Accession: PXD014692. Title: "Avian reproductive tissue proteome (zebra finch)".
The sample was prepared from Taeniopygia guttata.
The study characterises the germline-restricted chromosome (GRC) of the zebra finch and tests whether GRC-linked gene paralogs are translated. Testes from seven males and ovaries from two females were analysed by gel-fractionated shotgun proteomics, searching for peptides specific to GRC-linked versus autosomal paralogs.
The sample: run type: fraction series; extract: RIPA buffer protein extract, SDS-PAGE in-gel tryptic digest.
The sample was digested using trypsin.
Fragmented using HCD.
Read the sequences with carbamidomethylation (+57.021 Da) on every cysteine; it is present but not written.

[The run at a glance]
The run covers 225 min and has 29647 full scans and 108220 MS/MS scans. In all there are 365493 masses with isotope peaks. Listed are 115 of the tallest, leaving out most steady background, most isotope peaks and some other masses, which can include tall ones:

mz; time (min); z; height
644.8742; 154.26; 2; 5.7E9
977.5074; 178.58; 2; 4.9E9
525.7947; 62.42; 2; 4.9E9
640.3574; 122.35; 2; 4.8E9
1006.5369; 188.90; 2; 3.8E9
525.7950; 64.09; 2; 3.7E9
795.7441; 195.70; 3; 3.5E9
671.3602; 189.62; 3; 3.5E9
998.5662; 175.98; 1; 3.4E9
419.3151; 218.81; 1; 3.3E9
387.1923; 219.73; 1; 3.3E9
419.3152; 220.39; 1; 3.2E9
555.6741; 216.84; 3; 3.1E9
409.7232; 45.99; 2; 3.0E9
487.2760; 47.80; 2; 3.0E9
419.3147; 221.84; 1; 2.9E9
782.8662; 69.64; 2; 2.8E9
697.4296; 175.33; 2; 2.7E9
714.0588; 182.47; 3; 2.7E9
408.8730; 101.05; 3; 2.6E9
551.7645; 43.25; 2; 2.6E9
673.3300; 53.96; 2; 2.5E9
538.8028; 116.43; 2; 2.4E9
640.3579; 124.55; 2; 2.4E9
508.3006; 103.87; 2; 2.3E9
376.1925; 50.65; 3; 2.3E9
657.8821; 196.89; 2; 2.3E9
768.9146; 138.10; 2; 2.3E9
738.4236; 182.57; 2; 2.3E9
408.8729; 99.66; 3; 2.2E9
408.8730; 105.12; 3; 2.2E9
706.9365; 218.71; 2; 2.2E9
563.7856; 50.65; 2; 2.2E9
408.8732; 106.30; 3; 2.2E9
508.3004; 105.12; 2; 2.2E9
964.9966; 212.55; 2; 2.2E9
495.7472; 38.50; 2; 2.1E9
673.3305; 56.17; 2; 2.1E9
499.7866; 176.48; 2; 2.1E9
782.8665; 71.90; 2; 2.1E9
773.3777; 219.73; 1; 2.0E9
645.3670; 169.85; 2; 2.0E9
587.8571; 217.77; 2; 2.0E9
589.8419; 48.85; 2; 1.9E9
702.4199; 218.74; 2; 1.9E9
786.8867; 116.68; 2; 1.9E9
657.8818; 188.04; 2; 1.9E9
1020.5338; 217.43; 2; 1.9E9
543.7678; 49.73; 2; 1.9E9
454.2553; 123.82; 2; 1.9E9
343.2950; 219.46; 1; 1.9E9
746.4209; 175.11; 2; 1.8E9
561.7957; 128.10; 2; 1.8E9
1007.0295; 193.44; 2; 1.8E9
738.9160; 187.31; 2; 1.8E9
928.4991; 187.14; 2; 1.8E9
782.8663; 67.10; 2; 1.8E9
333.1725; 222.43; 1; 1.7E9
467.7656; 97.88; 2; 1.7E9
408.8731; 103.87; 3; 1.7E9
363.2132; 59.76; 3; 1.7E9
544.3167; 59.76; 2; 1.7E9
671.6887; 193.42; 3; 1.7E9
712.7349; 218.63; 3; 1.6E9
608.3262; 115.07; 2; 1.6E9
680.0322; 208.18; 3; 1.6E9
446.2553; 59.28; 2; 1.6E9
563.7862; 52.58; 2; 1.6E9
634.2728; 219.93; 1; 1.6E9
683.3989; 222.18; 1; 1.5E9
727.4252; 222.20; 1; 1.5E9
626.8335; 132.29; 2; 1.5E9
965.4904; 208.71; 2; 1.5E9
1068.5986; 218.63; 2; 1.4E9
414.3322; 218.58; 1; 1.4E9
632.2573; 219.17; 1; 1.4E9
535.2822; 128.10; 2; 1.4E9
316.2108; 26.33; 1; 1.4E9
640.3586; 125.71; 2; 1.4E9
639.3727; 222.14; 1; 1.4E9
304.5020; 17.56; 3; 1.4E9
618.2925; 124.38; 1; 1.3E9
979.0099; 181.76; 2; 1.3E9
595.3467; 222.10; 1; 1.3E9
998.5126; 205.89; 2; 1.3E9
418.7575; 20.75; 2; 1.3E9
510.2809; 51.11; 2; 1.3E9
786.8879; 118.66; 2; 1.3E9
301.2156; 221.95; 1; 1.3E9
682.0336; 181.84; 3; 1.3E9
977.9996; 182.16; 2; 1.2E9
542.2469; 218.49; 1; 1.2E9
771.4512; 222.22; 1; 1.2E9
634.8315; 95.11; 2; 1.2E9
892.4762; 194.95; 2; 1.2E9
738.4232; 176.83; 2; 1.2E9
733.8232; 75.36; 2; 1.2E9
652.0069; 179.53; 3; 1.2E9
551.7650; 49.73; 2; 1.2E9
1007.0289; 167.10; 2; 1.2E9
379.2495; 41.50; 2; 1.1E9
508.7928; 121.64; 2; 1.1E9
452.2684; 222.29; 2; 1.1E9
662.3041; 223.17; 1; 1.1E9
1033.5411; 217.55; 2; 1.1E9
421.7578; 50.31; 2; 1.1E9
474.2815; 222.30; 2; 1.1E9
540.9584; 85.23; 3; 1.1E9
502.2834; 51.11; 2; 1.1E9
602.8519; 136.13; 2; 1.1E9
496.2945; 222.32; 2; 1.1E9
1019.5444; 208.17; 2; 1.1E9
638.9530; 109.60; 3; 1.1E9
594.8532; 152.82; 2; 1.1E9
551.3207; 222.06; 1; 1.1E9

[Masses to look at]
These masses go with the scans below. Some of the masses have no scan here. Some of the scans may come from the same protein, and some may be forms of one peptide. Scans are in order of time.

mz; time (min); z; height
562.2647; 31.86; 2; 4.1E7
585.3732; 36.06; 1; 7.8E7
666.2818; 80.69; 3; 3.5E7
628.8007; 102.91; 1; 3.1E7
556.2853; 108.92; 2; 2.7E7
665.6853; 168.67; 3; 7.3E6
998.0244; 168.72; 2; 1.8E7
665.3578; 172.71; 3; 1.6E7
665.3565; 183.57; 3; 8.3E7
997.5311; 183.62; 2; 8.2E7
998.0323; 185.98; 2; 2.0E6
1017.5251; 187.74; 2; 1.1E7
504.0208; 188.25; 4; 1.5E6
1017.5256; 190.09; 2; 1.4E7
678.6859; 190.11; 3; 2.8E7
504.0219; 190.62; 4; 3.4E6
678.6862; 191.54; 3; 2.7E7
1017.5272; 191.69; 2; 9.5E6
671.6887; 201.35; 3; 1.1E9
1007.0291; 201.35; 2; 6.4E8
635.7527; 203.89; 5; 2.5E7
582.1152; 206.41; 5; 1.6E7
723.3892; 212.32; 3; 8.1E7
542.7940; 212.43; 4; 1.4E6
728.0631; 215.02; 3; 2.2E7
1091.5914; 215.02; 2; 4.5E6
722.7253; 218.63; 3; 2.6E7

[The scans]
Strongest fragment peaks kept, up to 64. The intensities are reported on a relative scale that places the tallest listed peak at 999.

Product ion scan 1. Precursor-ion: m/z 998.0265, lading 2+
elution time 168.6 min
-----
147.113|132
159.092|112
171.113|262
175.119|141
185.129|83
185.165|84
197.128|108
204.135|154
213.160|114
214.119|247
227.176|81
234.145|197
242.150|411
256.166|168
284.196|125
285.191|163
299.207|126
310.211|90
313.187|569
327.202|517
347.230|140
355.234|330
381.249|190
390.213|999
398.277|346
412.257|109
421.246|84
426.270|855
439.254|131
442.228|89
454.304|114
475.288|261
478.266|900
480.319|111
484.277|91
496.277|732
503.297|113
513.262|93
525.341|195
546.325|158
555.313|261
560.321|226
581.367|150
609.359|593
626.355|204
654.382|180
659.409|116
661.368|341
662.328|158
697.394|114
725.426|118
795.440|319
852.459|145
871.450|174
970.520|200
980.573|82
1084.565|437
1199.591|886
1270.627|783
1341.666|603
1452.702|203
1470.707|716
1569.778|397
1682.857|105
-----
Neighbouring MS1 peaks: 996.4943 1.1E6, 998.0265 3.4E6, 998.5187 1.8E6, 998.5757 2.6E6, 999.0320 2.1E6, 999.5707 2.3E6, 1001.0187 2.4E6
Proposed peptide: VAAALVEAANN(-17.03)VDDLAGALSK
Certainty: long shot, 35%
Next best: VAAALVEAAN(-17.03)NVDDLAGALSK (long shot, 35%)
The site of the modification is ambiguous.
Source protein: Hemoglobin alpha, subunit A (HBAA, B5G3P7) (or a close relative), if the peptide is right
Fragment assignments, assuming the first: 147.113 y1, 234.145 y2, 347.230 y3, 475.288 y5, 546.325 y6, 659.409 y7, 1199.591 y12, 1270.627 y13, 1341.666 y14, 1470.707 y15, 1569.778 y16, 1682.857 y17, 171.113 b2, 242.150 b3, 313.187 b4, 426.270 b5, 525.341 b6, 654.382 b7, 725.426 b8, 871.450 y9-H2O, 970.520 y10-H2O, 662.328 y14-H2O²⁺, 1452.702 y15-H2O, 285.191 a4, 398.277 a5, 185.129 int AL, 185.165 int LV-CO, 213.160 int LV, 214.119 int AAA, 256.166 int AAL, 284.196 int ALV, 327.202 int AAAL, 355.234 int AALV

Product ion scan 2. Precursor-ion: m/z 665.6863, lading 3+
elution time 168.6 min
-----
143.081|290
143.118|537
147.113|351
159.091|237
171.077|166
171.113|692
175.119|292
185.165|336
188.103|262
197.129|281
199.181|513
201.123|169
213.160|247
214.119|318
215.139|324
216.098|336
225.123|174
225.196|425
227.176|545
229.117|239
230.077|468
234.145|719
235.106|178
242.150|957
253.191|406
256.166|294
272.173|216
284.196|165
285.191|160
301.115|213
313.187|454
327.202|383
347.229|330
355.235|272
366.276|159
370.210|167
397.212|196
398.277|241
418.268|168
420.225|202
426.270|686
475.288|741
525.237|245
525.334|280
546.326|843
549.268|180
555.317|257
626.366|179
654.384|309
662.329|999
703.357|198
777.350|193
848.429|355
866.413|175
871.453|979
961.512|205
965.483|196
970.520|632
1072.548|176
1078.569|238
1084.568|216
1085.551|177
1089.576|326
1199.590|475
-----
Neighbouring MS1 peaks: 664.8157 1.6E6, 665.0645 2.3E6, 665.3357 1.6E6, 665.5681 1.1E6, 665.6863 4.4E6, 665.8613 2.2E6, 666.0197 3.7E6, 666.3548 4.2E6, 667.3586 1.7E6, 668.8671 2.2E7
Proposed peptide: VAAALVEAANN(-17.03)VDDLAGALSK
Certainty: toss-up, 50%
Next best: VAAALVEAAN(-17.03)NVDDLAGALSK (long shot, 20%)
The site of the modification is ambiguous.
Source protein: Hemoglobin alpha, subunit A (HBAA, B5G3P7) (or a close relative), if the peptide is right
Fragment assignments, assuming the first: 147.113 y1, 234.145 y2, 347.229 y3, 418.268 y4, 475.288 y5, 546.326 y6, 1085.551 y11, 1199.590 y12, 171.113 b2, 242.150 b3, 313.187 b4, 426.270 b5, 654.384 b7, 201.123 y4-NH3²⁺, 871.453 y9-H2O, 970.520 y10-H2O, 662.329 y14-H2O²⁺, 143.118 a2, 285.191 a4, 398.277 a5, 143.081 int AA, 185.165 int LV-CO, 213.160 int LV, 214.119 int AAA, 229.117 int VE, 256.166 int AAL, 284.196 int ALV, 327.202 int AAAL, 355.235 int AALV

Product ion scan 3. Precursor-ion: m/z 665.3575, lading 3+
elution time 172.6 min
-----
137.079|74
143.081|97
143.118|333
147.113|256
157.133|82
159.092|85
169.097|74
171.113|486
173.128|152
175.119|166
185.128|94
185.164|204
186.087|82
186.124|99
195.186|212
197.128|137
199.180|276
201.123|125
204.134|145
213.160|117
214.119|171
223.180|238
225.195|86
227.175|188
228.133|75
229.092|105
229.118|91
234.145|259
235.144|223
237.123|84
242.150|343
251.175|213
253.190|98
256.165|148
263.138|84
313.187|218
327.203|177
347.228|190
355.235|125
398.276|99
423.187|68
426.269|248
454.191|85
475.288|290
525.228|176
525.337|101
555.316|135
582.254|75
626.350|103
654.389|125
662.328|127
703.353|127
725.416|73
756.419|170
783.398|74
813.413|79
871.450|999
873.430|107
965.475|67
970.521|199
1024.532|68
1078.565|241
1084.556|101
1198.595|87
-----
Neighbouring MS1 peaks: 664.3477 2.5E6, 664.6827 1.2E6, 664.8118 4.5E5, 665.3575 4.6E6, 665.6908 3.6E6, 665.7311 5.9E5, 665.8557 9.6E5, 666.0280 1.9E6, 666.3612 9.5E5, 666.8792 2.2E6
Proposed peptide: VAAALVEAANNVDD(-18.01)LAGALSK
Certainty: likely, 80%
Next best: VAAALVEAANNVD(-18.01)DLAGALSK (long shot, 5%)
The site of the modification is ambiguous.
Source protein: Hemoglobin alpha, subunit A (HBAA, B5G3P7) (or a close relative)
Fragment assignments, assuming the first: 147.113 y1, 234.145 y2, 347.228 y3, 475.288 y5, 756.419 y8, 871.450 y9, 970.521 y10, 1084.556 y11, 1198.595 y12, 171.113 b2, 242.150 b3, 313.187 b4, 426.269 b5, 525.337 b6, 654.389 b7, 725.416 b8, 1024.532 b11, 201.123 y4-NH3²⁺, 662.328 y14-NH3²⁺, 143.118 a2, 398.276 a5, 143.081 int AA, 157.133 int AL-CO, 185.128 int AL, 185.164 int LV-CO, 186.087 int AN, 186.124 int NV-CO, 213.160 int LV, 214.119 int NV, 229.092 int NN, 229.118 int VE, 256.165 int AAL, 327.203 int AAAL, 355.235 int AALV

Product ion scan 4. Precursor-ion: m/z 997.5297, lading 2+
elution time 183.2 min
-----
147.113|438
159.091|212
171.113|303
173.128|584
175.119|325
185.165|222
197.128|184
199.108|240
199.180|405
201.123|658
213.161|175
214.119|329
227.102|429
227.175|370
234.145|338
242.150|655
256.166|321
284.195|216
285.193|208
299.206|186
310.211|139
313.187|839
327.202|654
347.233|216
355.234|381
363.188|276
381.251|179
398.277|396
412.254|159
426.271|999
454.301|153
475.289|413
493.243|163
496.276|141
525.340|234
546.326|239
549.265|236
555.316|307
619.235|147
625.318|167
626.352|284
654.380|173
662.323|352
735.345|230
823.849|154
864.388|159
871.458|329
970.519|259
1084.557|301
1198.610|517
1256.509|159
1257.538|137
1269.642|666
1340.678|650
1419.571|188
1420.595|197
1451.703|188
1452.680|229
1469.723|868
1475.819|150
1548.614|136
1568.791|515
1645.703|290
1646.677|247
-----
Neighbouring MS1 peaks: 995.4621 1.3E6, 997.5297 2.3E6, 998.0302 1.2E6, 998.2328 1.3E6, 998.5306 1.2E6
Proposed peptide: VAAALVEAANNVD(-18.01)DLAGALSK
Certainty: toss-up, 45%
Next best: VAAALVEAANNVDD(-18.01)LAGALSK (toss-up, 40%)
The site of the modification is ambiguous.
Source protein: Hemoglobin alpha, subunit A (HBAA, B5G3P7) (or a close relative)
Fragment assignments, assuming the first: 147.113 y1, 234.145 y2, 347.233 y3, 475.289 y5, 546.326 y6, 871.458 y9, 970.519 y10, 1084.557 y11, 1198.610 y12, 1269.642 y13, 1340.678 y14, 1469.723 y15, 1568.791 y16, 171.113 b2, 242.150 b3, 313.187 b4, 426.271 b5, 525.340 b6, 654.380 b7, 662.323 y14-NH3²⁺, 1451.703 y15-H2O, 285.193 a4, 398.277 a5, 173.128 int LS-CO, 185.165 int LV-CO, 201.123 int LS, 213.161 int LV, 214.119 int NV, 256.166 int AAL, 284.195 int ALV, 327.202 int AAAL, 355.234 int AALV

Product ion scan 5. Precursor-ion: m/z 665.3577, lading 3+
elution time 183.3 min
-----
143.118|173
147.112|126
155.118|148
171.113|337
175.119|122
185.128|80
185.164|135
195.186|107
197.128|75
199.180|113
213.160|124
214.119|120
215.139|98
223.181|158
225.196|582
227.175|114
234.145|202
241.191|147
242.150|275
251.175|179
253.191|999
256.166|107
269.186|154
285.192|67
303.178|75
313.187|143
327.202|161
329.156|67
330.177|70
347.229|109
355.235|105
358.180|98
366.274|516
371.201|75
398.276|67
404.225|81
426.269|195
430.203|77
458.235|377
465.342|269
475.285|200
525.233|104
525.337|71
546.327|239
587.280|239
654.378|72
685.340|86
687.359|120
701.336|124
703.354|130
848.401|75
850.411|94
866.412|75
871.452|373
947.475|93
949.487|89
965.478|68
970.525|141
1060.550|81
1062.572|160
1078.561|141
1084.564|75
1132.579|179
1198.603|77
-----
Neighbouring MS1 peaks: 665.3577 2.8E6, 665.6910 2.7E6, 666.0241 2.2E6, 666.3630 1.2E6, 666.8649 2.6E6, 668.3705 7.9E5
Proposed peptide: VAAALVEAANNVD(-18.01)DLAGALSK
Certainty: toss-up, 45%
Next best: VAAALVEAANNVDD(-18.01)LAGALSK (toss-up, 45%)
The site of the modification is ambiguous.
Source protein: Hemoglobin alpha, subunit A (HBAA, B5G3P7) (or a close relative)
Fragment assignments, assuming the first: 147.112 y1, 234.145 y2, 347.229 y3, 475.285 y5, 546.327 y6, 871.452 y9, 970.525 y10, 1084.564 y11, 1198.603 y12, 171.113 b2, 242.150 b3, 313.187 b4, 426.269 b5, 525.337 b6, 654.378 b7, 143.118 a2, 285.192 a4, 398.276 a5, 214.119 int AAA, 256.166 int AAL, 327.202 int AAAL, 355.235 int AALV

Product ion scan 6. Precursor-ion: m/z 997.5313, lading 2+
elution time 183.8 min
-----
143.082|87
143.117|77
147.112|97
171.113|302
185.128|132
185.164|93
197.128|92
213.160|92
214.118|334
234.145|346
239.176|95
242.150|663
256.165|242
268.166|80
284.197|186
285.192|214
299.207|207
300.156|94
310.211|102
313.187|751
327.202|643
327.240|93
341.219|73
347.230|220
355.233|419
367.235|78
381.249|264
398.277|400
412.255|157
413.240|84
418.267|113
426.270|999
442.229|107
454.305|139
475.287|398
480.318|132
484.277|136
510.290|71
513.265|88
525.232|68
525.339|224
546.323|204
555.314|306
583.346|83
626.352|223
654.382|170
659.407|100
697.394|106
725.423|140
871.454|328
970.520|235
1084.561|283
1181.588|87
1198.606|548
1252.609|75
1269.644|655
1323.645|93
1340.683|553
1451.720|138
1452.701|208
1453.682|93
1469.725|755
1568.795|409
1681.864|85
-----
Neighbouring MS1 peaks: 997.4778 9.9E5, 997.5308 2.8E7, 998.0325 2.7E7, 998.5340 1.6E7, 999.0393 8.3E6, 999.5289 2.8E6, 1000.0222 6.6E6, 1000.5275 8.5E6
Proposed peptide: VAAALVEAANNVD(-18.01)DLAGALSK
Certainty: toss-up, 45%
Next best: VAAALVEAANNVDD(-18.01)LAGALSK (toss-up, 40%)
The site of the modification is ambiguous.
Source protein: Hemoglobin alpha, subunit A (HBAA, B5G3P7) (or a close relative)
Fragment assignments, assuming the first: 147.112 y1, 234.145 y2, 347.230 y3, 418.267 y4, 475.287 y5, 546.323 y6, 659.407 y7, 871.454 y9, 970.520 y10, 1084.561 y11, 1198.606 y12, 1269.644 y13, 1340.683 y14, 1469.725 y15, 1568.795 y16, 1681.864 y17, 171.113 b2, 242.150 b3, 313.187 b4, 426.270 b5, 525.339 b6, 654.382 b7, 725.423 b8, 1181.588 y12-NH3, 1252.609 y13-NH3, 1323.645 y14-NH3, 1451.720 y15-H2O, 1452.701 y15-NH3, 143.117 a2, 285.192 a4, 398.277 a5, 143.082 int AA, 185.128 int AL, 185.164 int LV-CO, 213.160 int LV, 214.118 int NV, 256.165 int AAL, 284.197 int ALV, 300.156 int VEA, 327.202 int AAAL, 355.233 int AALV, 413.240 int ALVE

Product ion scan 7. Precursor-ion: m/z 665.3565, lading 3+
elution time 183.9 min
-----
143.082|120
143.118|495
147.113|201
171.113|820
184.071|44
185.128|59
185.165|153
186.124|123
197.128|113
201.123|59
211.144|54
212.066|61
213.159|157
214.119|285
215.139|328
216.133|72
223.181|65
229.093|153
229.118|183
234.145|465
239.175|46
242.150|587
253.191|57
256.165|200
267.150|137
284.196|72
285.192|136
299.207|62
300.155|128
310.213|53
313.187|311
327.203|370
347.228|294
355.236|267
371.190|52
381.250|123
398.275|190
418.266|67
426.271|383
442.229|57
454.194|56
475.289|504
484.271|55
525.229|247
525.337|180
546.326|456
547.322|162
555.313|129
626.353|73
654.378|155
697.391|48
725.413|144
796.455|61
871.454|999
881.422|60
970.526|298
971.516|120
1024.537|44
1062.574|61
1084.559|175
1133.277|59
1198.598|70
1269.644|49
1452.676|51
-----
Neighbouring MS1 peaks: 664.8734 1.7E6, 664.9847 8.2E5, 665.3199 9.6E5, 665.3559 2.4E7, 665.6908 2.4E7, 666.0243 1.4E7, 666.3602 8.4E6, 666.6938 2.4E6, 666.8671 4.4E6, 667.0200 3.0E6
Proposed peptide: VAAALVEAANNVD(-18.01)DLAGALSK
Certainty: toss-up, 45%
Next best: VAAALVEAANNVDD(-18.01)LAGALSK (toss-up, 45%)
The site of the modification is ambiguous.
Source protein: Hemoglobin alpha, subunit A (HBAA, B5G3P7) (or a close relative)
Fragment assignments, assuming the first: 147.113 y1, 234.145 y2, 347.228 y3, 418.266 y4, 475.289 y5, 546.326 y6, 871.454 y9, 970.526 y10, 1084.559 y11, 1198.598 y12, 1269.644 y13, 171.113 b2, 242.150 b3, 313.187 b4, 426.271 b5, 525.337 b6, 654.378 b7, 725.413 b8, 796.455 b9, 1024.537 b11, 216.133 y2-H2O, 201.123 y4-NH3²⁺, 1452.676 y15-NH3, 143.118 a2, 285.192 a4, 398.275 a5, 143.082 int AA, 185.128 int AL, 185.165 int LV-CO, 186.124 int NV-CO, 213.159 int LV, 214.119 int NV, 229.093 int NN, 229.118 int VE, 256.165 int AAL, 284.196 int ALV, 300.155 int VEA, 327.203 int AAAL, 355.236 int AALV, 371.190 int VEAA

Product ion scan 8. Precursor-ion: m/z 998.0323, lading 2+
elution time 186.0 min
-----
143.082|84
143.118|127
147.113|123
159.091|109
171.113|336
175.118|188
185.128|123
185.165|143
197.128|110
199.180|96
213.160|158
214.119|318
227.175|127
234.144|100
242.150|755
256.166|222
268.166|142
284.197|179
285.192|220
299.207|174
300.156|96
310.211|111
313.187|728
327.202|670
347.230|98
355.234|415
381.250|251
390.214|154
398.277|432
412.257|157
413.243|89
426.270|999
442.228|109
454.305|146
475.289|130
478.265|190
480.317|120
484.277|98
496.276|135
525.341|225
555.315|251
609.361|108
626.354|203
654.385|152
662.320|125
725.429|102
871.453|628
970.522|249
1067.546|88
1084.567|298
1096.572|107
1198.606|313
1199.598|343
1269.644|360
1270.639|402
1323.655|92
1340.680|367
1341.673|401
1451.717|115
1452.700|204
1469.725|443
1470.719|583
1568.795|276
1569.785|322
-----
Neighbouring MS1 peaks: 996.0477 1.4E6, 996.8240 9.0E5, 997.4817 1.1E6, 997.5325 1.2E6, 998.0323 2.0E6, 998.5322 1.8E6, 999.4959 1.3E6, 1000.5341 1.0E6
Proposed peptide: VAAALVEAANN(-17.03)VDDLAGALSK
Certainty: long shot, 20%
Next best: VAAALVEAAN(-17.03)NVDDLAGALSK (long shot, 15%)
The site of the modification is ambiguous.
Source protein: Hemoglobin alpha, subunit A (HBAA, B5G3P7) (or a close relative), if the peptide is right
Fragment assignments, assuming the first: 147.113 y1, 234.144 y2, 347.230 y3, 475.289 y5, 1199.598 y12, 1270.639 y13, 1341.673 y14, 1470.719 y15, 1569.785 y16, 171.113 b2, 242.150 b3, 313.187 b4, 426.270 b5, 525.341 b6, 654.385 b7, 725.429 b8, 871.453 y9-H2O, 970.522 y10-H2O, 1067.546 y11-H2O, 1323.655 y14-H2O, 662.320 y14-H2O²⁺, 1452.700 y15-H2O, 143.118 a2, 285.192 a4, 398.277 a5, 143.082 int AA, 185.128 int AL, 185.165 int LV-CO, 213.160 int LV, 214.119 int AAA, 256.166 int AAL, 284.197 int ALV, 300.156 int VEA, 327.202 int AAAL, 355.234 int AALV, 413.243 int ALVE

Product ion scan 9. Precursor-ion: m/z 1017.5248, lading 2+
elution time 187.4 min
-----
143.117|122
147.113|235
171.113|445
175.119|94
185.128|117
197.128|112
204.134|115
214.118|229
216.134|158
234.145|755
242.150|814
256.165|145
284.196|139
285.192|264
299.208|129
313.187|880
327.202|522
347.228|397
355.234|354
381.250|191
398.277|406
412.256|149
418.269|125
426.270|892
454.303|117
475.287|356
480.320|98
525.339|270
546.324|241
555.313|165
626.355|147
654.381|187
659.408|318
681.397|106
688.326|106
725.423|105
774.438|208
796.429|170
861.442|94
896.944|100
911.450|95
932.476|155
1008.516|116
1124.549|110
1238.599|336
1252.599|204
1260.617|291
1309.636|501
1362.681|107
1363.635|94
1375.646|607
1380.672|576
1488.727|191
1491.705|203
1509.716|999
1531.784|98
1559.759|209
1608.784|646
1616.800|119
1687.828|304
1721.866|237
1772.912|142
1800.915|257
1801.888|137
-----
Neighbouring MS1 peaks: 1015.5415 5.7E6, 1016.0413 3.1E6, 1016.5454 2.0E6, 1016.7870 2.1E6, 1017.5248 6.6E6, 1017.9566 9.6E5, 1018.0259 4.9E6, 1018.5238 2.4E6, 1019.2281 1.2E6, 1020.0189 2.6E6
Proposed peptide: VAAALVEAANNVDDLAGALSK + a sodium ion in place of a proton (+21.982 Da) (site open)
Certainty: very likely, 90%
Source protein: Hemoglobin alpha, subunit A (HBAA, B5G3P7) (or a close relative)
Fragment assignments: 147.113 y1, 234.145 y2, 347.228 y3, 418.269 y4, 475.287 y5, 546.324 y6, 659.408 y7, 774.438 y8, 911.450 y9, 1124.549 y11, 1238.599 y12, 1309.636 y13, 1380.672 y14, 1509.716 y15, 1608.784 y16, 1721.866 y17, 861.442 y17²⁺, 932.476 y19²⁺, 171.113 b2, 242.150 b3, 313.187 b4, 426.270 b5, 525.339 b6, 654.381 b7, 725.423 b8, 1260.617 b13, 1375.646 b14, 1488.727 b15, 1559.759 b16, 1616.800 b17, 1687.828 b18, 1800.915 b19, 216.134 y2-H2O, 1363.635 y14-NH3, 1491.705 y15-H2O, 143.117 a2, 285.192 a4, 398.277 a5, 1772.912 a19, 1008.516 precursor-H2O²⁺, 185.128 int AL, 214.118 int NV, 256.165 int AAL, 284.196 int ALV, 327.202 int AAAL, 355.234 int AALV

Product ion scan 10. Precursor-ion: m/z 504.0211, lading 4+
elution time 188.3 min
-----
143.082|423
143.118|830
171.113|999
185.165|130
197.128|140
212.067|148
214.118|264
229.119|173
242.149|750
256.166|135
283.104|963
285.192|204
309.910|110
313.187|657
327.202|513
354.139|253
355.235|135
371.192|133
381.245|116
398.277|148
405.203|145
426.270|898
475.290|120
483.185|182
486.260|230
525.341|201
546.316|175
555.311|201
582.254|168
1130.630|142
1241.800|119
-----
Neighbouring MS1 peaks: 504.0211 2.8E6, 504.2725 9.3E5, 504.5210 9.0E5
Proposed peptide: VAAALVEAANNVDDLAGALSK as its M+1 isotope
Certainty: likely, 70%
Next best: VAAALVEAANN(+0.98)VDDLAGALSK (long shot, 10%); VAAALVEAAN(+0.98)NVDDLAGALSK (long shot, 5%)
The 1 Da shift has two readings: isotope or deamidation.
Source protein: Hemoglobin alpha, subunit A (HBAA, B5G3P7) (or a close relative)
Fragment assignments, assuming the first: 475.290 y5, 546.316 y6, 171.113 b2, 242.149 b3, 313.187 b4, 426.270 b5, 525.341 b6, 486.260 y10-NH3²⁺, 143.118 a2, 285.192 a4, 398.277 a5, 143.082 int AA, 214.118 int NV, 229.119 int VE, 256.166 int AAL, 327.202 int AAAL, 355.235 int AALV, 371.192 int VEAA

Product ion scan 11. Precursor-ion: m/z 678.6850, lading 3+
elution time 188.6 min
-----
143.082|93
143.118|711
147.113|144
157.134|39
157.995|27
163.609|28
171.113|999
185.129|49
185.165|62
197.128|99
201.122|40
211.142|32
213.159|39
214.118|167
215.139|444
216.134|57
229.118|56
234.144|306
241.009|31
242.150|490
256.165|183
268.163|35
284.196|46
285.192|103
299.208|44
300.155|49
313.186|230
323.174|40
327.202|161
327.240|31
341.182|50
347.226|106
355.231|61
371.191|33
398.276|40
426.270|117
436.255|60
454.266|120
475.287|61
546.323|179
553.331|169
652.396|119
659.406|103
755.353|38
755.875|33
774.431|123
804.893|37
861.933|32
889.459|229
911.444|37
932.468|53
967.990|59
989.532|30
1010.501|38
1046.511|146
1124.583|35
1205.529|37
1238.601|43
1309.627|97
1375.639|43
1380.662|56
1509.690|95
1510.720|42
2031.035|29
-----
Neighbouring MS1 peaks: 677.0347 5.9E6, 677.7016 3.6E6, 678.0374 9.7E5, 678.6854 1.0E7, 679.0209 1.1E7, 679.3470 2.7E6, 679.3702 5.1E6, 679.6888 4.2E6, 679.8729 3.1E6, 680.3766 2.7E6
Same neutral mass as scan 9, at another charge. The peaks in common include scan 9's y7, y8, y9, y12, y13, y14, y15 and y19²⁺.
Proposed peptide: VAAALVEAANNVDDLAGALSK with a sodium ion in place of a proton (+21.982 Da) (unlocalised)
Certainty: very likely, 90%
Source protein: Hemoglobin alpha, subunit A (HBAA, B5G3P7) (or a close relative)
Fragment assignments: 147.113 y1, 234.144 y2, 347.226 y3, 475.287 y5, 546.323 y6, 659.406 y7, 774.431 y8, 911.444 y9, 1010.501 y10, 1238.601 y12, 1309.627 y13, 1380.662 y14, 1509.690 y15, 755.353 y15²⁺, 804.893 y16²⁺, 932.468 y19²⁺, 967.990 y20²⁺, 171.113 b2, 242.150 b3, 313.186 b4, 426.270 b5, 1375.639 b14, 216.134 y2-H2O, 201.122 y4-NH3²⁺, 143.118 a2, 285.192 a4, 398.276 a5, 143.082 int AA, 157.134 int AL-CO, 185.129 int AL, 185.165 int LV-CO, 213.159 int LV, 214.118 int NV, 229.118 int VE, 256.165 int AAL, 284.196 int ALV, 300.155 int VEA, 327.202 int AAAL, 355.231 int AALV, 371.191 int VEAA

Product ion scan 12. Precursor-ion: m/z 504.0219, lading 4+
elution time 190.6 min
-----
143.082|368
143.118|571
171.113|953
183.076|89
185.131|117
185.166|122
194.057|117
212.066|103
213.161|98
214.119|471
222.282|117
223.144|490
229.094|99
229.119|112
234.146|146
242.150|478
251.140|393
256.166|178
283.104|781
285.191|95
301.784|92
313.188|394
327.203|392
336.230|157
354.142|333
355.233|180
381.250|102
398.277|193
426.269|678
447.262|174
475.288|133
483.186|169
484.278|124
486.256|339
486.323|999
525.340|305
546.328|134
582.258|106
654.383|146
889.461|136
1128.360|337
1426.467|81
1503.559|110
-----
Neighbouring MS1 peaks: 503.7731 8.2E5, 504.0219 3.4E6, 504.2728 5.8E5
Proposed peptide: VAAALVEAANNVDDLAGALSK as its M+1 isotope
Certainty: very likely, 90%
Source protein: Hemoglobin alpha, subunit A (HBAA, B5G3P7) (or a close relative)
Fragment assignments: 234.146 y2, 475.288 y5, 546.328 y6, 889.461 y9, 171.113 b2, 242.150 b3, 313.188 b4, 426.269 b5, 525.340 b6, 654.383 b7, 486.256 y10-NH3²⁺, 143.118 a2, 285.191 a4, 398.277 a5, 214.119 int AAA, 256.166 int AAL, 327.203 int AAAL, 355.233 int AALV

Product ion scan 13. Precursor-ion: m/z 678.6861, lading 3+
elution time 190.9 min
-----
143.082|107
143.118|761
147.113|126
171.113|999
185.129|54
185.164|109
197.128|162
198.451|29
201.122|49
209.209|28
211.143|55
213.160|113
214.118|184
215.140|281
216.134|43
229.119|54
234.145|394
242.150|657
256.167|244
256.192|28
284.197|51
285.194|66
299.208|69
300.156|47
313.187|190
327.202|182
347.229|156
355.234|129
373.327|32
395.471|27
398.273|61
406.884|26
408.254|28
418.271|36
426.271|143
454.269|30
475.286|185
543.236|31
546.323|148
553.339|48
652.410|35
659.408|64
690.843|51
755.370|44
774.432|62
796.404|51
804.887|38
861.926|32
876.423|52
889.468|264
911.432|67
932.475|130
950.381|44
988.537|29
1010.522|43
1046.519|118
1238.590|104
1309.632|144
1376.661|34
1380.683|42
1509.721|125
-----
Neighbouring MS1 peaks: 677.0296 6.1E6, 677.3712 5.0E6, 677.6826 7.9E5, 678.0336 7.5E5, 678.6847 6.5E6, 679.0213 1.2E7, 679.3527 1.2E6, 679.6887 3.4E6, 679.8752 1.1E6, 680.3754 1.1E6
Same neutral mass as scan 9, at another charge, but 4 min later. Recurring here: that scan's y7, y8, y9, y12, y13, y14, y15 and y19²⁺.
Proposed peptide: VAAALVEAANNVDDLAGALSK with a sodium ion in place of a proton (+21.982 Da) (unlocalised)
Certainty: very likely, 90%
Source protein: Hemoglobin alpha, subunit A (HBAA, B5G3P7) (or a close relative)
Fragment assignments: 147.113 y1, 234.145 y2, 347.229 y3, 418.271 y4, 475.286 y5, 546.323 y6, 659.408 y7, 774.432 y8, 911.432 y9, 1010.522 y10, 1238.590 y12, 1309.632 y13, 1380.683 y14, 690.843 y14²⁺, 1509.721 y15, 755.370 y15²⁺, 804.887 y16²⁺, 932.475 y19²⁺, 171.113 b2, 242.150 b3, 313.187 b4, 426.271 b5, 216.134 y2-H2O, 201.122 y4-NH3²⁺, 408.254 b5-H2O, 143.118 a2, 285.194 a4, 398.273 a5, 143.082 int AA, 185.129 int AL, 185.164 int LV-CO, 213.160 int LV, 214.118 int NV, 229.119 int VE, 256.167 int AAL, 284.197 int ALV, 300.156 int VEA, 327.202 int AAAL, 355.234 int AALV

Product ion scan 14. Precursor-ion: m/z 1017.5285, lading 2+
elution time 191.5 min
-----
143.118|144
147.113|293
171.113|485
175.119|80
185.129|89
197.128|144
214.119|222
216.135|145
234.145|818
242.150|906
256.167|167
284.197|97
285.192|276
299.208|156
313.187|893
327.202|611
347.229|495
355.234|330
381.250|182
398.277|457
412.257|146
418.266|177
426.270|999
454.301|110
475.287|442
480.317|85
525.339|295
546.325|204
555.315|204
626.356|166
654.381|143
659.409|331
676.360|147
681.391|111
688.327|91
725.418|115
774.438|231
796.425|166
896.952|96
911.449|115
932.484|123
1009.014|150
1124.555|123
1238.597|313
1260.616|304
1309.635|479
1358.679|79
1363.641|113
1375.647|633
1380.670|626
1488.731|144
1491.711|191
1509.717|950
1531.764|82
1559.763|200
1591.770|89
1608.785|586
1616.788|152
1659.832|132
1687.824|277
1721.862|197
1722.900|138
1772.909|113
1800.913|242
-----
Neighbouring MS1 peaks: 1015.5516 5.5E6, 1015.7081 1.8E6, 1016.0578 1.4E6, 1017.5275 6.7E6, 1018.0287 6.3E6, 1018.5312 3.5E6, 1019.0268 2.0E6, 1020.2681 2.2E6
The same neutral mass as scan 13, at another charge. Shared peaks include scan 13's y6, y7, y8, y9, y12, y13, y14 and y15.
Proposed peptide: VAAALVEAANNVDDLAGALSK and a sodium ion in place of a proton (+21.982 Da), position not fixed by the fragments
Certainty: very likely, 90%
Source protein: Hemoglobin alpha, subunit A (HBAA, B5G3P7) (or a close relative)
Fragment assignments: 147.113 y1, 234.145 y2, 347.229 y3, 418.266 y4, 475.287 y5, 546.325 y6, 659.409 y7, 774.438 y8, 911.449 y9, 1124.555 y11, 1238.597 y12, 1309.635 y13, 1380.670 y14, 1509.717 y15, 1608.785 y16, 1721.862 y17, 896.952 y18²⁺, 171.113 b2, 242.150 b3, 313.187 b4, 426.270 b5, 525.339 b6, 654.381 b7, 725.418 b8, 1260.616 b13, 1375.647 b14, 1488.731 b15, 1559.763 b16, 1616.788 b17, 1687.824 b18, 1800.913 b19, 216.135 y2-H2O, 1363.641 y14-NH3, 1491.711 y15-H2O, 1591.770 y16-NH3, 143.118 a2, 285.192 a4, 398.277 a5, 1531.764 a16, 1659.832 a18, 1772.909 a19, 1009.014 precursor-NH3²⁺, 185.129 int AL, 214.119 int NV, 256.167 int AAL, 284.197 int ALV, 327.202 int AAAL, 355.234 int AALV

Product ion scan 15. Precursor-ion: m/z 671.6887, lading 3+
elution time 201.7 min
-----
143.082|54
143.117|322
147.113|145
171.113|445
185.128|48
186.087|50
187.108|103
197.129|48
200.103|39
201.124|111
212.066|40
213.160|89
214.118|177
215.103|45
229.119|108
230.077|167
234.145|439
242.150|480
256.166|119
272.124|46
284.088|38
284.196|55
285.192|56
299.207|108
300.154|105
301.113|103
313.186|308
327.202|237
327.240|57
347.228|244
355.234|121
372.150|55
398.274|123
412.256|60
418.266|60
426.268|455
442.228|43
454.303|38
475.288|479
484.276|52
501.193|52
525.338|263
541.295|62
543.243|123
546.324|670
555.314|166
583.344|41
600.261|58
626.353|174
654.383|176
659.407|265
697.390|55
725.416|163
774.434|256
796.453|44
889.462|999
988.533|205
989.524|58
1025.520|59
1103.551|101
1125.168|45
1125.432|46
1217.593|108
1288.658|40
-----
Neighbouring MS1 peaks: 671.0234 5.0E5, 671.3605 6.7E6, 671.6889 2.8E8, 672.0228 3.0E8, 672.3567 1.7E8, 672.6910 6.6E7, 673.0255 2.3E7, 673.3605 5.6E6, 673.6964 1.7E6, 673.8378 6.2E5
Relative to scan 11, the neutral mass is about 20.99 Da lighter. Recurring here: scan 11's b5, y1, y2, y3, y5, y6, y7 and y8. Shifted by that mass: scan 11's y12 to 1217.593.
Proposed peptide: VAAALVEAANN(+0.98)VDDLAGALSK
Certainty: very likely, 85%
Next best: VAAALVEAAN(+0.98)NVDDLAGALSK (long shot, 10%)
The site of the modification is ambiguous.
Source protein: Hemoglobin alpha, subunit A (HBAA, B5G3P7) (or a close relative)
Fragment assignments, assuming the first: 147.113 y1, 234.145 y2, 347.228 y3, 418.266 y4, 475.288 y5, 546.324 y6, 659.407 y7, 774.434 y8, 889.462 y9, 988.533 y10, 1103.551 y11, 1217.593 y12, 171.113 b2, 242.150 b3, 313.186 b4, 426.268 b5, 525.338 b6, 654.383 b7, 725.416 b8, 796.453 b9, 1025.520 b11, 201.124 y4-NH3²⁺, 143.117 a2, 285.192 a4, 398.274 a5, 143.082 int AA, 185.128 int AL, 186.087 int AN, 187.108 int N(+0.98)V-CO, 200.103 int AGA, 213.160 int LV, 214.118 int AAA, 215.103 int N(+0.98)V, 229.119 int VE, 230.077 int NN(+0.98), 256.166 int AAL, 272.124 int EAA, 284.196 int ALV, 300.154 int VEA, 301.113 int ANN(+0.98), 327.202 int AAAL, 355.234 int AALV, 372.150 int AANN(+0.98)

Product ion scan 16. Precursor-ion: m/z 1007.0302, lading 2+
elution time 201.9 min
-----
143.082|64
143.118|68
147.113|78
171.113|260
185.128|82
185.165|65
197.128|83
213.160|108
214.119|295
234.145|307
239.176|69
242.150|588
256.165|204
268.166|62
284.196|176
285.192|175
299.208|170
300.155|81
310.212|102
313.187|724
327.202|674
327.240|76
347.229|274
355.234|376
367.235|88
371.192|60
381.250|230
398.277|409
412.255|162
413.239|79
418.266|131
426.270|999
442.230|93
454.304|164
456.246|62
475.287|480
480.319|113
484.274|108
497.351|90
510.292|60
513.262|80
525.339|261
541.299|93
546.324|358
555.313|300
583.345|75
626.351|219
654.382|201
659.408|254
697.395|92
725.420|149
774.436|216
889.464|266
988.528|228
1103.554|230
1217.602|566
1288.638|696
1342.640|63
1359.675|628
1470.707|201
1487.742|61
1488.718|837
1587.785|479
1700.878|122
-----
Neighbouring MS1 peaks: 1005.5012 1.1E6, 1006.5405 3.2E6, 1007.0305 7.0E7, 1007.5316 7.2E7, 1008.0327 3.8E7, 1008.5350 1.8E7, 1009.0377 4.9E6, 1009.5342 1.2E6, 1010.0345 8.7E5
The same neutral mass as scan 15, at another charge and at about the same time. The peaks in common include that scan's y5, y6, y7, y8, y9, y10, y11 and y12.
Proposed peptide: VAAALVEAANN(+0.98)VDDLAGALSK
Certainty: very likely, 95%
Source protein: Hemoglobin alpha, subunit A (HBAA, B5G3P7) (or a close relative)
Fragment assignments: 147.113 y1, 234.145 y2, 347.229 y3, 418.266 y4, 475.287 y5, 546.324 y6, 659.408 y7, 774.436 y8, 889.464 y9, 988.528 y10, 1103.554 y11, 1217.602 y12, 1288.638 y13, 1359.675 y14, 1488.718 y15, 1587.785 y16, 1700.878 y17, 171.113 b2, 242.150 b3, 313.187 b4, 426.270 b5, 525.339 b6, 654.382 b7, 725.420 b8, 1342.640 y14-NH3, 1470.707 y15-H2O, 143.118 a2, 285.192 a4, 398.277 a5, 143.082 int AA, 185.128 int AL, 185.165 int LV-CO, 213.160 int LV, 214.119 int AAA, 256.165 int AAL, 284.196 int ALV, 300.155 int VEA, 327.202 int AAAL, 355.234 int AALV, 371.192 int VEAA, 413.239 int ALVE

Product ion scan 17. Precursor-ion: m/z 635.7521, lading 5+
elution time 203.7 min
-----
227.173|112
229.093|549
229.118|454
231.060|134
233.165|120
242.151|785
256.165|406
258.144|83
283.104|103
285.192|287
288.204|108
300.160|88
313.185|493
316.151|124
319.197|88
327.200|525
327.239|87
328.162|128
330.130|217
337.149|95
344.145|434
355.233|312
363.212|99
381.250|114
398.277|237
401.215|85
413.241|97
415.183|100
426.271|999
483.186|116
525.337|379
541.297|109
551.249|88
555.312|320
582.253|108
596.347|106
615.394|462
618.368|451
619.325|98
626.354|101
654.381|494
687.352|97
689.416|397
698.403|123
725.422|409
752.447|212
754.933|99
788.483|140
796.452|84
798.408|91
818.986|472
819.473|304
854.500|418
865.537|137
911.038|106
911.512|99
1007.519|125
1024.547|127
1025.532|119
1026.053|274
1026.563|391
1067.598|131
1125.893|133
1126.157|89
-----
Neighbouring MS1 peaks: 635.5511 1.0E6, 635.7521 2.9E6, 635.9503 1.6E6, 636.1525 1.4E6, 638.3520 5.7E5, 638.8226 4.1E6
Proposed peptide: VAAALVEAANNVDDLAGALSKLSDLHAQKLR as its M+1 isotope
Certainty: near certain, 98%
Source protein: Hemoglobin alpha, subunit A (HBAA, B5G3P7) (or a close relative)
Fragment assignments: 288.204 y2, 615.394 y5, 752.447 y6, 865.537 y7, 1067.598 y9, 698.403 y12²⁺, 818.986 y15²⁺, 854.500 y16²⁺, 911.038 y17²⁺, 1026.053 y19²⁺, 242.151 b3, 313.185 b4, 426.271 b5, 525.337 b6, 654.381 b7, 725.422 b8, 796.452 b9, 1024.547 b11, 1007.519 b11-NH3, 285.192 a4, 398.277 a5, 229.093 int NN, 229.118 int VE, 231.060 int DD, 256.165 int AAL, 316.151 int LSD, 327.200 int AAAL, 328.162 int NNV, 330.130 int VDD, 344.145 int DDL, 355.233 int AALV, 413.241 int ALVE, 415.183 int DDLA, 1026.563 y19²⁺ isotope

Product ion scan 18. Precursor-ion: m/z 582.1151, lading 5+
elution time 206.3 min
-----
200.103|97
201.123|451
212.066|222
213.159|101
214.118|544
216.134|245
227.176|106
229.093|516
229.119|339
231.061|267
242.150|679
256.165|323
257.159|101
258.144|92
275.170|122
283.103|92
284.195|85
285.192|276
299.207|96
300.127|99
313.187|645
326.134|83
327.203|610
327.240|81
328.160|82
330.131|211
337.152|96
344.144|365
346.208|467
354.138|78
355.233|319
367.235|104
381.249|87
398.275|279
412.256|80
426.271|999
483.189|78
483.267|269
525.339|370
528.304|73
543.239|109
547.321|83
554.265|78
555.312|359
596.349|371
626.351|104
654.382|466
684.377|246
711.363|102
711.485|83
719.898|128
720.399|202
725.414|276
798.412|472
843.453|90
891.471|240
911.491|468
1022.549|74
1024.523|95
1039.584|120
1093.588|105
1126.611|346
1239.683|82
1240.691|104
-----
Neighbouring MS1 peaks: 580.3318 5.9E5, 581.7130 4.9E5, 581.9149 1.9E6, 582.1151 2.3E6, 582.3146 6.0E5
Proposed peptide: VAAALVEAANNVDDLAGALSKLSDLHAQK as its M+2 isotope
Certainty: very likely, 90%
Next best: VAAALVEAAN(+0.98)NVDDLAGALSKLSDLHAQK as its M+1 isotope (long shot, 5%); VAAALVEAANN(+0.98)VDDLAGALSKLSDLHAQK as its M+1 isotope (long shot, 5%)
The 1 Da shift has two readings: isotope or deamidation.
Source protein: Hemoglobin alpha, subunit A (HBAA, B5G3P7) (or a close relative)
Fragment assignments, assuming the first: 275.170 y2, 346.208 y3, 483.267 y4, 596.349 y5, 798.412 y7, 911.491 y8, 1039.584 y9, 1126.611 y10, 1239.683 y11, 684.377 y13²⁺, 719.898 y14²⁺, 891.471 y17²⁺, 242.150 b3, 313.187 b4, 426.271 b5, 525.339 b6, 654.382 b7, 725.414 b8, 1024.523 b11, 257.159 y2-H2O, 258.144 y2-NH3, 1022.549 y9-NH3, 285.192 a4, 398.275 a5, 200.103 int AQ, 201.123 int LS, 213.159 int LV, 214.118 int NV, 216.134 int SK, 229.093 int NN, 229.119 int VE, 231.061 int DD, 256.165 int AAL, 284.195 int ALV, 300.127 int ANN, 327.203 int AAAL, 328.160 int NNV, 330.131 int VDD, 344.144 int DDL, 355.233 int AALV, 720.399 y14²⁺ isotope, 1240.691 y11 isotope

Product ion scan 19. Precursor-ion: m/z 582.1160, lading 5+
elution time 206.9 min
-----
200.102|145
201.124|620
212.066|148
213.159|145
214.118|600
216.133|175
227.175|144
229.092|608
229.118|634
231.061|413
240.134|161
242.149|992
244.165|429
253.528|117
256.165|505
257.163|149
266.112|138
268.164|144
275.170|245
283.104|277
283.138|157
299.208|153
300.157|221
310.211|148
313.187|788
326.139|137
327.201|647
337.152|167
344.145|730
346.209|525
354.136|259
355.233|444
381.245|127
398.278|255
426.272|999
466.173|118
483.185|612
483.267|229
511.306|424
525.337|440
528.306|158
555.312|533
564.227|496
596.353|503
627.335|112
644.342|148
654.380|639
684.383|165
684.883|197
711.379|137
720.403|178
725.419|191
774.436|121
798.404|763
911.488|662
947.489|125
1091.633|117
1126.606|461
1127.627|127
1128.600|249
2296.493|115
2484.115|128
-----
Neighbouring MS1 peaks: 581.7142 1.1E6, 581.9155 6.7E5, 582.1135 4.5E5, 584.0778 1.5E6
Proposed peptide: VAAALVEAANNVDDLAGALSKLSDLHAQK as its M+2 isotope
Certainty: very likely, 90%
Source protein: Hemoglobin alpha, subunit A (HBAA, B5G3P7) (or a close relative)
Fragment assignments: 275.170 y2, 346.209 y3, 483.267 y4, 596.353 y5, 711.379 y6, 798.404 y7, 911.488 y8, 1126.606 y10, 684.383 y13²⁺, 242.149 b3, 313.187 b4, 426.272 b5, 525.337 b6, 654.380 b7, 725.419 b8, 555.312 y10-NH3²⁺, 398.278 a5, 200.102 int AGA, 214.118 int AAA, 256.165 int AAL, 300.157 int VEA, 327.201 int AAAL, 344.145 int DDL, 355.233 int AALV, 684.883 y13²⁺ isotope

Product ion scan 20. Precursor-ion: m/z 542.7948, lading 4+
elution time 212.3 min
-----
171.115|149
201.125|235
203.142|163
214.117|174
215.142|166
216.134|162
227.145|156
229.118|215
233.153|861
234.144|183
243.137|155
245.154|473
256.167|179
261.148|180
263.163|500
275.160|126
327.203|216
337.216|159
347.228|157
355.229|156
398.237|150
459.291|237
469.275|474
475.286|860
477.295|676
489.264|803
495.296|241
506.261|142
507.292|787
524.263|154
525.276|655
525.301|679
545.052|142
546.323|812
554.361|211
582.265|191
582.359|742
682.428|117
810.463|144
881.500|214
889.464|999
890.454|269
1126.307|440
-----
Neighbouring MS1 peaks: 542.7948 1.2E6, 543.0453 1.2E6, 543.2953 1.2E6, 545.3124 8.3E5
Compared with scan 14, the neutral mass is about 134.11 Da heavier. Recurring here: that scan's y2, y3, y5 and y6.
Proposed peptide: K(+27.99)VAAALVEAANNVDDLAGALSK
Certainty: likely, 75%
Next best: (+27.99)-KVAAALVEAANNVDDLAGALSK (long shot, 15%)
The site of the modification is ambiguous.
Source protein: Hemoglobin alpha, subunit A (HBAA, B5G3P7) (or a close relative)
Fragment assignments, assuming the first: 234.144 y2, 347.228 y3, 475.286 y5, 546.323 y6, 889.464 y9, 256.167 b2, 327.203 b3, 398.237 b4, 469.275 b5, 582.359 b6, 810.463 b8, 881.500 b9, 216.134 y2-H2O, 201.125 y4-NH3²⁺, 525.276 b11-NH3²⁺, 554.361 a6, 214.117 int NV, 229.118 int VE

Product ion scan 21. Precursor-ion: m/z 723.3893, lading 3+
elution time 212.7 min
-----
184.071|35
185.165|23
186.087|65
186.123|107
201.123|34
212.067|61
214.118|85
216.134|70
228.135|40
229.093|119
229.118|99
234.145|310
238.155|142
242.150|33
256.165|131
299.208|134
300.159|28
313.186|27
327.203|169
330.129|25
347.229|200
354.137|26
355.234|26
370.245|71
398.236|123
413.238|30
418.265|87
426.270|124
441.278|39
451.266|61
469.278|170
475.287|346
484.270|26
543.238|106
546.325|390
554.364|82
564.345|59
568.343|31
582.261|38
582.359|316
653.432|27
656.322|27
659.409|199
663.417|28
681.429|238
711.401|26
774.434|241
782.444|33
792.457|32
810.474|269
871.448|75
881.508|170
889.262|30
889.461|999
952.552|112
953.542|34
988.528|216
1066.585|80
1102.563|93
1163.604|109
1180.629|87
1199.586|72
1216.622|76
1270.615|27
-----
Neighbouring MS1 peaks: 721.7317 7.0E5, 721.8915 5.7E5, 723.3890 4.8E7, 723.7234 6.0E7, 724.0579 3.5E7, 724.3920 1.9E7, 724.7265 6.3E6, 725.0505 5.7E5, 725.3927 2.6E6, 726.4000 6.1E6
Against scan 14, the neutral mass is about 134.10 Da heavier. Shared peaks include scan 14's y2, y3, y4, y5, y6, y7 and y8.
Proposed peptide: (+27.99)-KVAAALVEAANNVDDLAGALSK
Certainty: very likely, 90%
Source protein: Hemoglobin alpha, subunit A (HBAA, B5G3P7) (or a close relative)
Fragment assignments: 234.145 y2, 347.229 y3, 418.265 y4, 475.287 y5, 546.325 y6, 659.409 y7, 774.434 y8, 889.461 y9, 988.528 y10, 1102.563 y11, 1216.622 y12, 256.165 b2, 327.203 b3, 398.236 b4, 469.278 b5, 582.359 b6, 681.429 b7, 810.474 b8, 881.508 b9, 952.552 b10, 1066.585 b11, 1180.629 b12, 216.134 y2-H2O, 201.123 y4-NH3²⁺, 871.448 y9-H2O, 1199.586 y12-NH3, 1270.615 y13-NH3, 238.155 b2-H2O, 451.266 b5-H2O, 564.345 b6-H2O, 663.417 b7-H2O, 792.457 b8-H2O, 1163.604 b12-NH3, 299.208 a3, 370.245 a4, 441.278 a5, 554.364 a6, 653.432 a7, 186.087 int AN, 186.123 int NV-CO, 214.118 int NV, 229.093 int NN, 229.118 int VE, 242.150 int VAA, 313.186 int VAAA, 330.129 int VDD, 355.234 int AALV, 413.238 int ALVE

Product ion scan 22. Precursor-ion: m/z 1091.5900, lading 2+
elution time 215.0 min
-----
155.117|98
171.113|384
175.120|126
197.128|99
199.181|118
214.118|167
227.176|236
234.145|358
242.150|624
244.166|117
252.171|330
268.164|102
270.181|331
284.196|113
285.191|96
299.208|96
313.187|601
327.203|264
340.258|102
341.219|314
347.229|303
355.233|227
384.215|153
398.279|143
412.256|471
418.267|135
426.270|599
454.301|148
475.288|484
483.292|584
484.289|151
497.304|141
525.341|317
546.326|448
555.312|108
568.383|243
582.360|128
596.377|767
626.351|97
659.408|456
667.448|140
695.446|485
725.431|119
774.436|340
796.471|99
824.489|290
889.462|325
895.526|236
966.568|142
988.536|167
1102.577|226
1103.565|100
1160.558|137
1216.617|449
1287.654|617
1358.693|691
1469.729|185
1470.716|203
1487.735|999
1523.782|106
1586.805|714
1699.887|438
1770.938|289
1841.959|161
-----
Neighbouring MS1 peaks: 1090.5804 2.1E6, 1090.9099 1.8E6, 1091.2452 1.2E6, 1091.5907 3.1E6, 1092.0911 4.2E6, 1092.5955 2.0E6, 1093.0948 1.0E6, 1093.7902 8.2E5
Compared with scan 21, the neutral mass is about 14.02 Da heavier. The peaks in common include that scan's y5, y6, y7, y8, y9, y10, y11 and y12. Shifted by that mass: that scan's b2 to 270.181, b3 to 341.219, b4 to 412.256, b5 to 483.292, b6 to 596.377.
Proposed peptide: (+42.01)-KVAAALVEAANNVDDLAGALSK
Certainty: very likely, 90%
Source protein: Hemoglobin alpha, subunit A (HBAA, B5G3P7) (or a close relative)
Fragment assignments: 234.145 y2, 347.229 y3, 418.267 y4, 475.288 y5, 546.326 y6, 659.408 y7, 774.436 y8, 889.462 y9, 988.536 y10, 1102.577 y11, 1216.617 y12, 1287.654 y13, 1358.693 y14, 1487.735 y15, 1586.805 y16, 1699.887 y17, 1770.938 y18, 1841.959 y19, 171.113 b1, 270.181 b2, 341.219 b3, 412.256 b4, 483.292 b5, 596.377 b6, 695.446 b7, 824.489 b8, 895.526 b9, 966.568 b10, 1523.782 b15, 1469.729 y15-H2O, 1470.716 y15-NH3, 252.171 b2-H2O, 568.383 a6, 667.448 a7, 214.118 int NV, 242.150 int VAA, 284.196 int ALV, 313.187 int VAAA, 327.203 int AAAL, 355.233 int AALV

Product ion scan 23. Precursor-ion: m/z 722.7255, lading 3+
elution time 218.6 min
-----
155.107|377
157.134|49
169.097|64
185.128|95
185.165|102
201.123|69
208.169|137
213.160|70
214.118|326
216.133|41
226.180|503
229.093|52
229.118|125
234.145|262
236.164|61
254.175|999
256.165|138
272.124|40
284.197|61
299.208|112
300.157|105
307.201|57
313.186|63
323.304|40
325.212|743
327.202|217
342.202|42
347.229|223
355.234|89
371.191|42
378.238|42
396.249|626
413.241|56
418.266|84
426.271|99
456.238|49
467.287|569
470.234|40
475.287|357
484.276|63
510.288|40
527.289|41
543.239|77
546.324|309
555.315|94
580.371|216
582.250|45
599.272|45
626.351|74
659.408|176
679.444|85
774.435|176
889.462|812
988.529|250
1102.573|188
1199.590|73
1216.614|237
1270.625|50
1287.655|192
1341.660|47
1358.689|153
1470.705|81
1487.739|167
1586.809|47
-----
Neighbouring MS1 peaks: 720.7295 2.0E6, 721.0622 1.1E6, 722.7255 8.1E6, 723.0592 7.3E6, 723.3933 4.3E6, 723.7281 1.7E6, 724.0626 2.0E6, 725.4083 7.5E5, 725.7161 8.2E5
Relative to scan 21, the neutral mass is about 1.99 Da lighter. Shared peaks include that scan's y5, y6, y7, y8, y9, y10, y11 and y12. Moved by the same mass: scan 21's b7 to 679.444.
Proposed peptide: (+26.02)-KVAAALVEAANNVDDLAGALSK
Certainty: likely, 65%
Source protein: Hemoglobin alpha, subunit A (HBAA, B5G3P7) (or a close relative), if the peptide is right
Fragment assignments: 234.145 y2, 347.229 y3, 418.266 y4, 475.287 y5, 546.324 y6, 659.408 y7, 774.435 y8, 889.462 y9, 988.529 y10, 1102.573 y11, 1216.614 y12, 1287.655 y13, 1358.689 y14, 1487.739 y15, 1586.809 y16, 679.444 b7, 216.133 y2-H2O, 201.123 y4-NH3²⁺, 1199.590 y12-NH3, 1270.625 y13-NH3, 1341.660 y14-NH3, 1470.705 y15-NH3, 214.118 int AAA, 256.165 int AAL, 272.124 int EAA, 284.197 int ALV, 300.157 int VEA, 313.186 int VAAA, 327.202 int AAAL, 342.202 int LVE, 355.234 int AALV, 371.191 int VEAA, 413.241 int ALVE

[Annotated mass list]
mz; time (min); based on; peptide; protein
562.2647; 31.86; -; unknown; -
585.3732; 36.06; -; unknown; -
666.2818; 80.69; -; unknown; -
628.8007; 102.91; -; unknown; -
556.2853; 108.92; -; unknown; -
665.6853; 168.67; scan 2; VAAALVEAANN(-17.03)VDDLAGALSK (uncertain); HBAA (or a close relative), if the peptide is right
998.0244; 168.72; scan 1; VAAALVEAANN(-17.03)VDDLAGALSK (only a guess); HBAA (or a close relative), if the peptide is right
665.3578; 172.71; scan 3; VAAALVEAANNVDD(-18.01)LAGALSK (site uncertain); HBAA (or a close relative)
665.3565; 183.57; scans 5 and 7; VAAALVEAANNVD(-18.01)DLAGALSK (site uncertain); HBAA (or a close relative)
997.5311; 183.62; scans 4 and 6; VAAALVEAANNVD(-18.01)DLAGALSK (site uncertain); HBAA (or a close relative)
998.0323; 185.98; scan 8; VAAALVEAANN(-17.03)VDDLAGALSK (only a guess); HBAA (or a close relative), if the peptide is right
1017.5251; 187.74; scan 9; VAAALVEAANNVDDLAGALSK + a sodium ion in place of a proton (+21.982 Da) (site open); HBAA (or a close relative)
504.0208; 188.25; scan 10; VAAALVEAANNVDDLAGALSK as its M+1 isotope (uncertain); HBAA (or a close relative)
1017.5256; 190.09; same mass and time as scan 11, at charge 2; VAAALVEAANNVDDLAGALSK, carrying a sodium ion in place of a proton (+21.982 Da) at an undetermined site; HBAA (or a close relative)
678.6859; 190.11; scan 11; VAAALVEAANNVDDLAGALSK with a sodium ion in place of a proton (+21.982 Da) (unlocalised); HBAA (or a close relative)
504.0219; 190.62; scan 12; VAAALVEAANNVDDLAGALSK as its M+1 isotope; HBAA (or a close relative)
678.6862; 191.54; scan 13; VAAALVEAANNVDDLAGALSK plus a sodium ion in place of a proton (+21.982 Da), site not determined; HBAA (or a close relative)
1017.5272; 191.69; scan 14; VAAALVEAANNVDDLAGALSK, carrying a sodium ion in place of a proton (+21.982 Da) at an undetermined site; HBAA (or a close relative)
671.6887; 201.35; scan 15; VAAALVEAANN(+0.98)VDDLAGALSK (site uncertain); HBAA (or a close relative)
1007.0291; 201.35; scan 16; VAAALVEAANN(+0.98)VDDLAGALSK; HBAA (or a close relative)
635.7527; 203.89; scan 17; VAAALVEAANNVDDLAGALSKLSDLHAQKLR as its M+1 isotope; HBAA (or a close relative)
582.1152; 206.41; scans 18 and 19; VAAALVEAANNVDDLAGALSKLSDLHAQK as its M+2 isotope; HBAA (or a close relative)
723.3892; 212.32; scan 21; (+27.99)-KVAAALVEAANNVDDLAGALSK; HBAA (or a close relative)
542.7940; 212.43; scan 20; K(+27.99)VAAALVEAANNVDDLAGALSK (site uncertain); HBAA (or a close relative)
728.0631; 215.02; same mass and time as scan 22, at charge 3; (+42.01)-KVAAALVEAANNVDDLAGALSK; HBAA (or a close relative)
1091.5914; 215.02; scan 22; (+42.01)-KVAAALVEAANNVDDLAGALSK; HBAA (or a close relative)
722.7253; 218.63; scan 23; (+26.02)-KVAAALVEAANNVDDLAGALSK (uncertain); HBAA (or a close relative), if the peptide is right

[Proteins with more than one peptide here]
- Scans 3, 4, 5, 6, 7, 9, 10, 11, 12, 13, 14, 15, 16, 17, 18, 19, 20, 21 and 22: 4 peptides of Hemoglobin alpha, subunit A (HBAA, B5G3P7). These scans cover residues 62-93 of its 142 residues. Scans 1, 2, 8 and 23 may belong here too.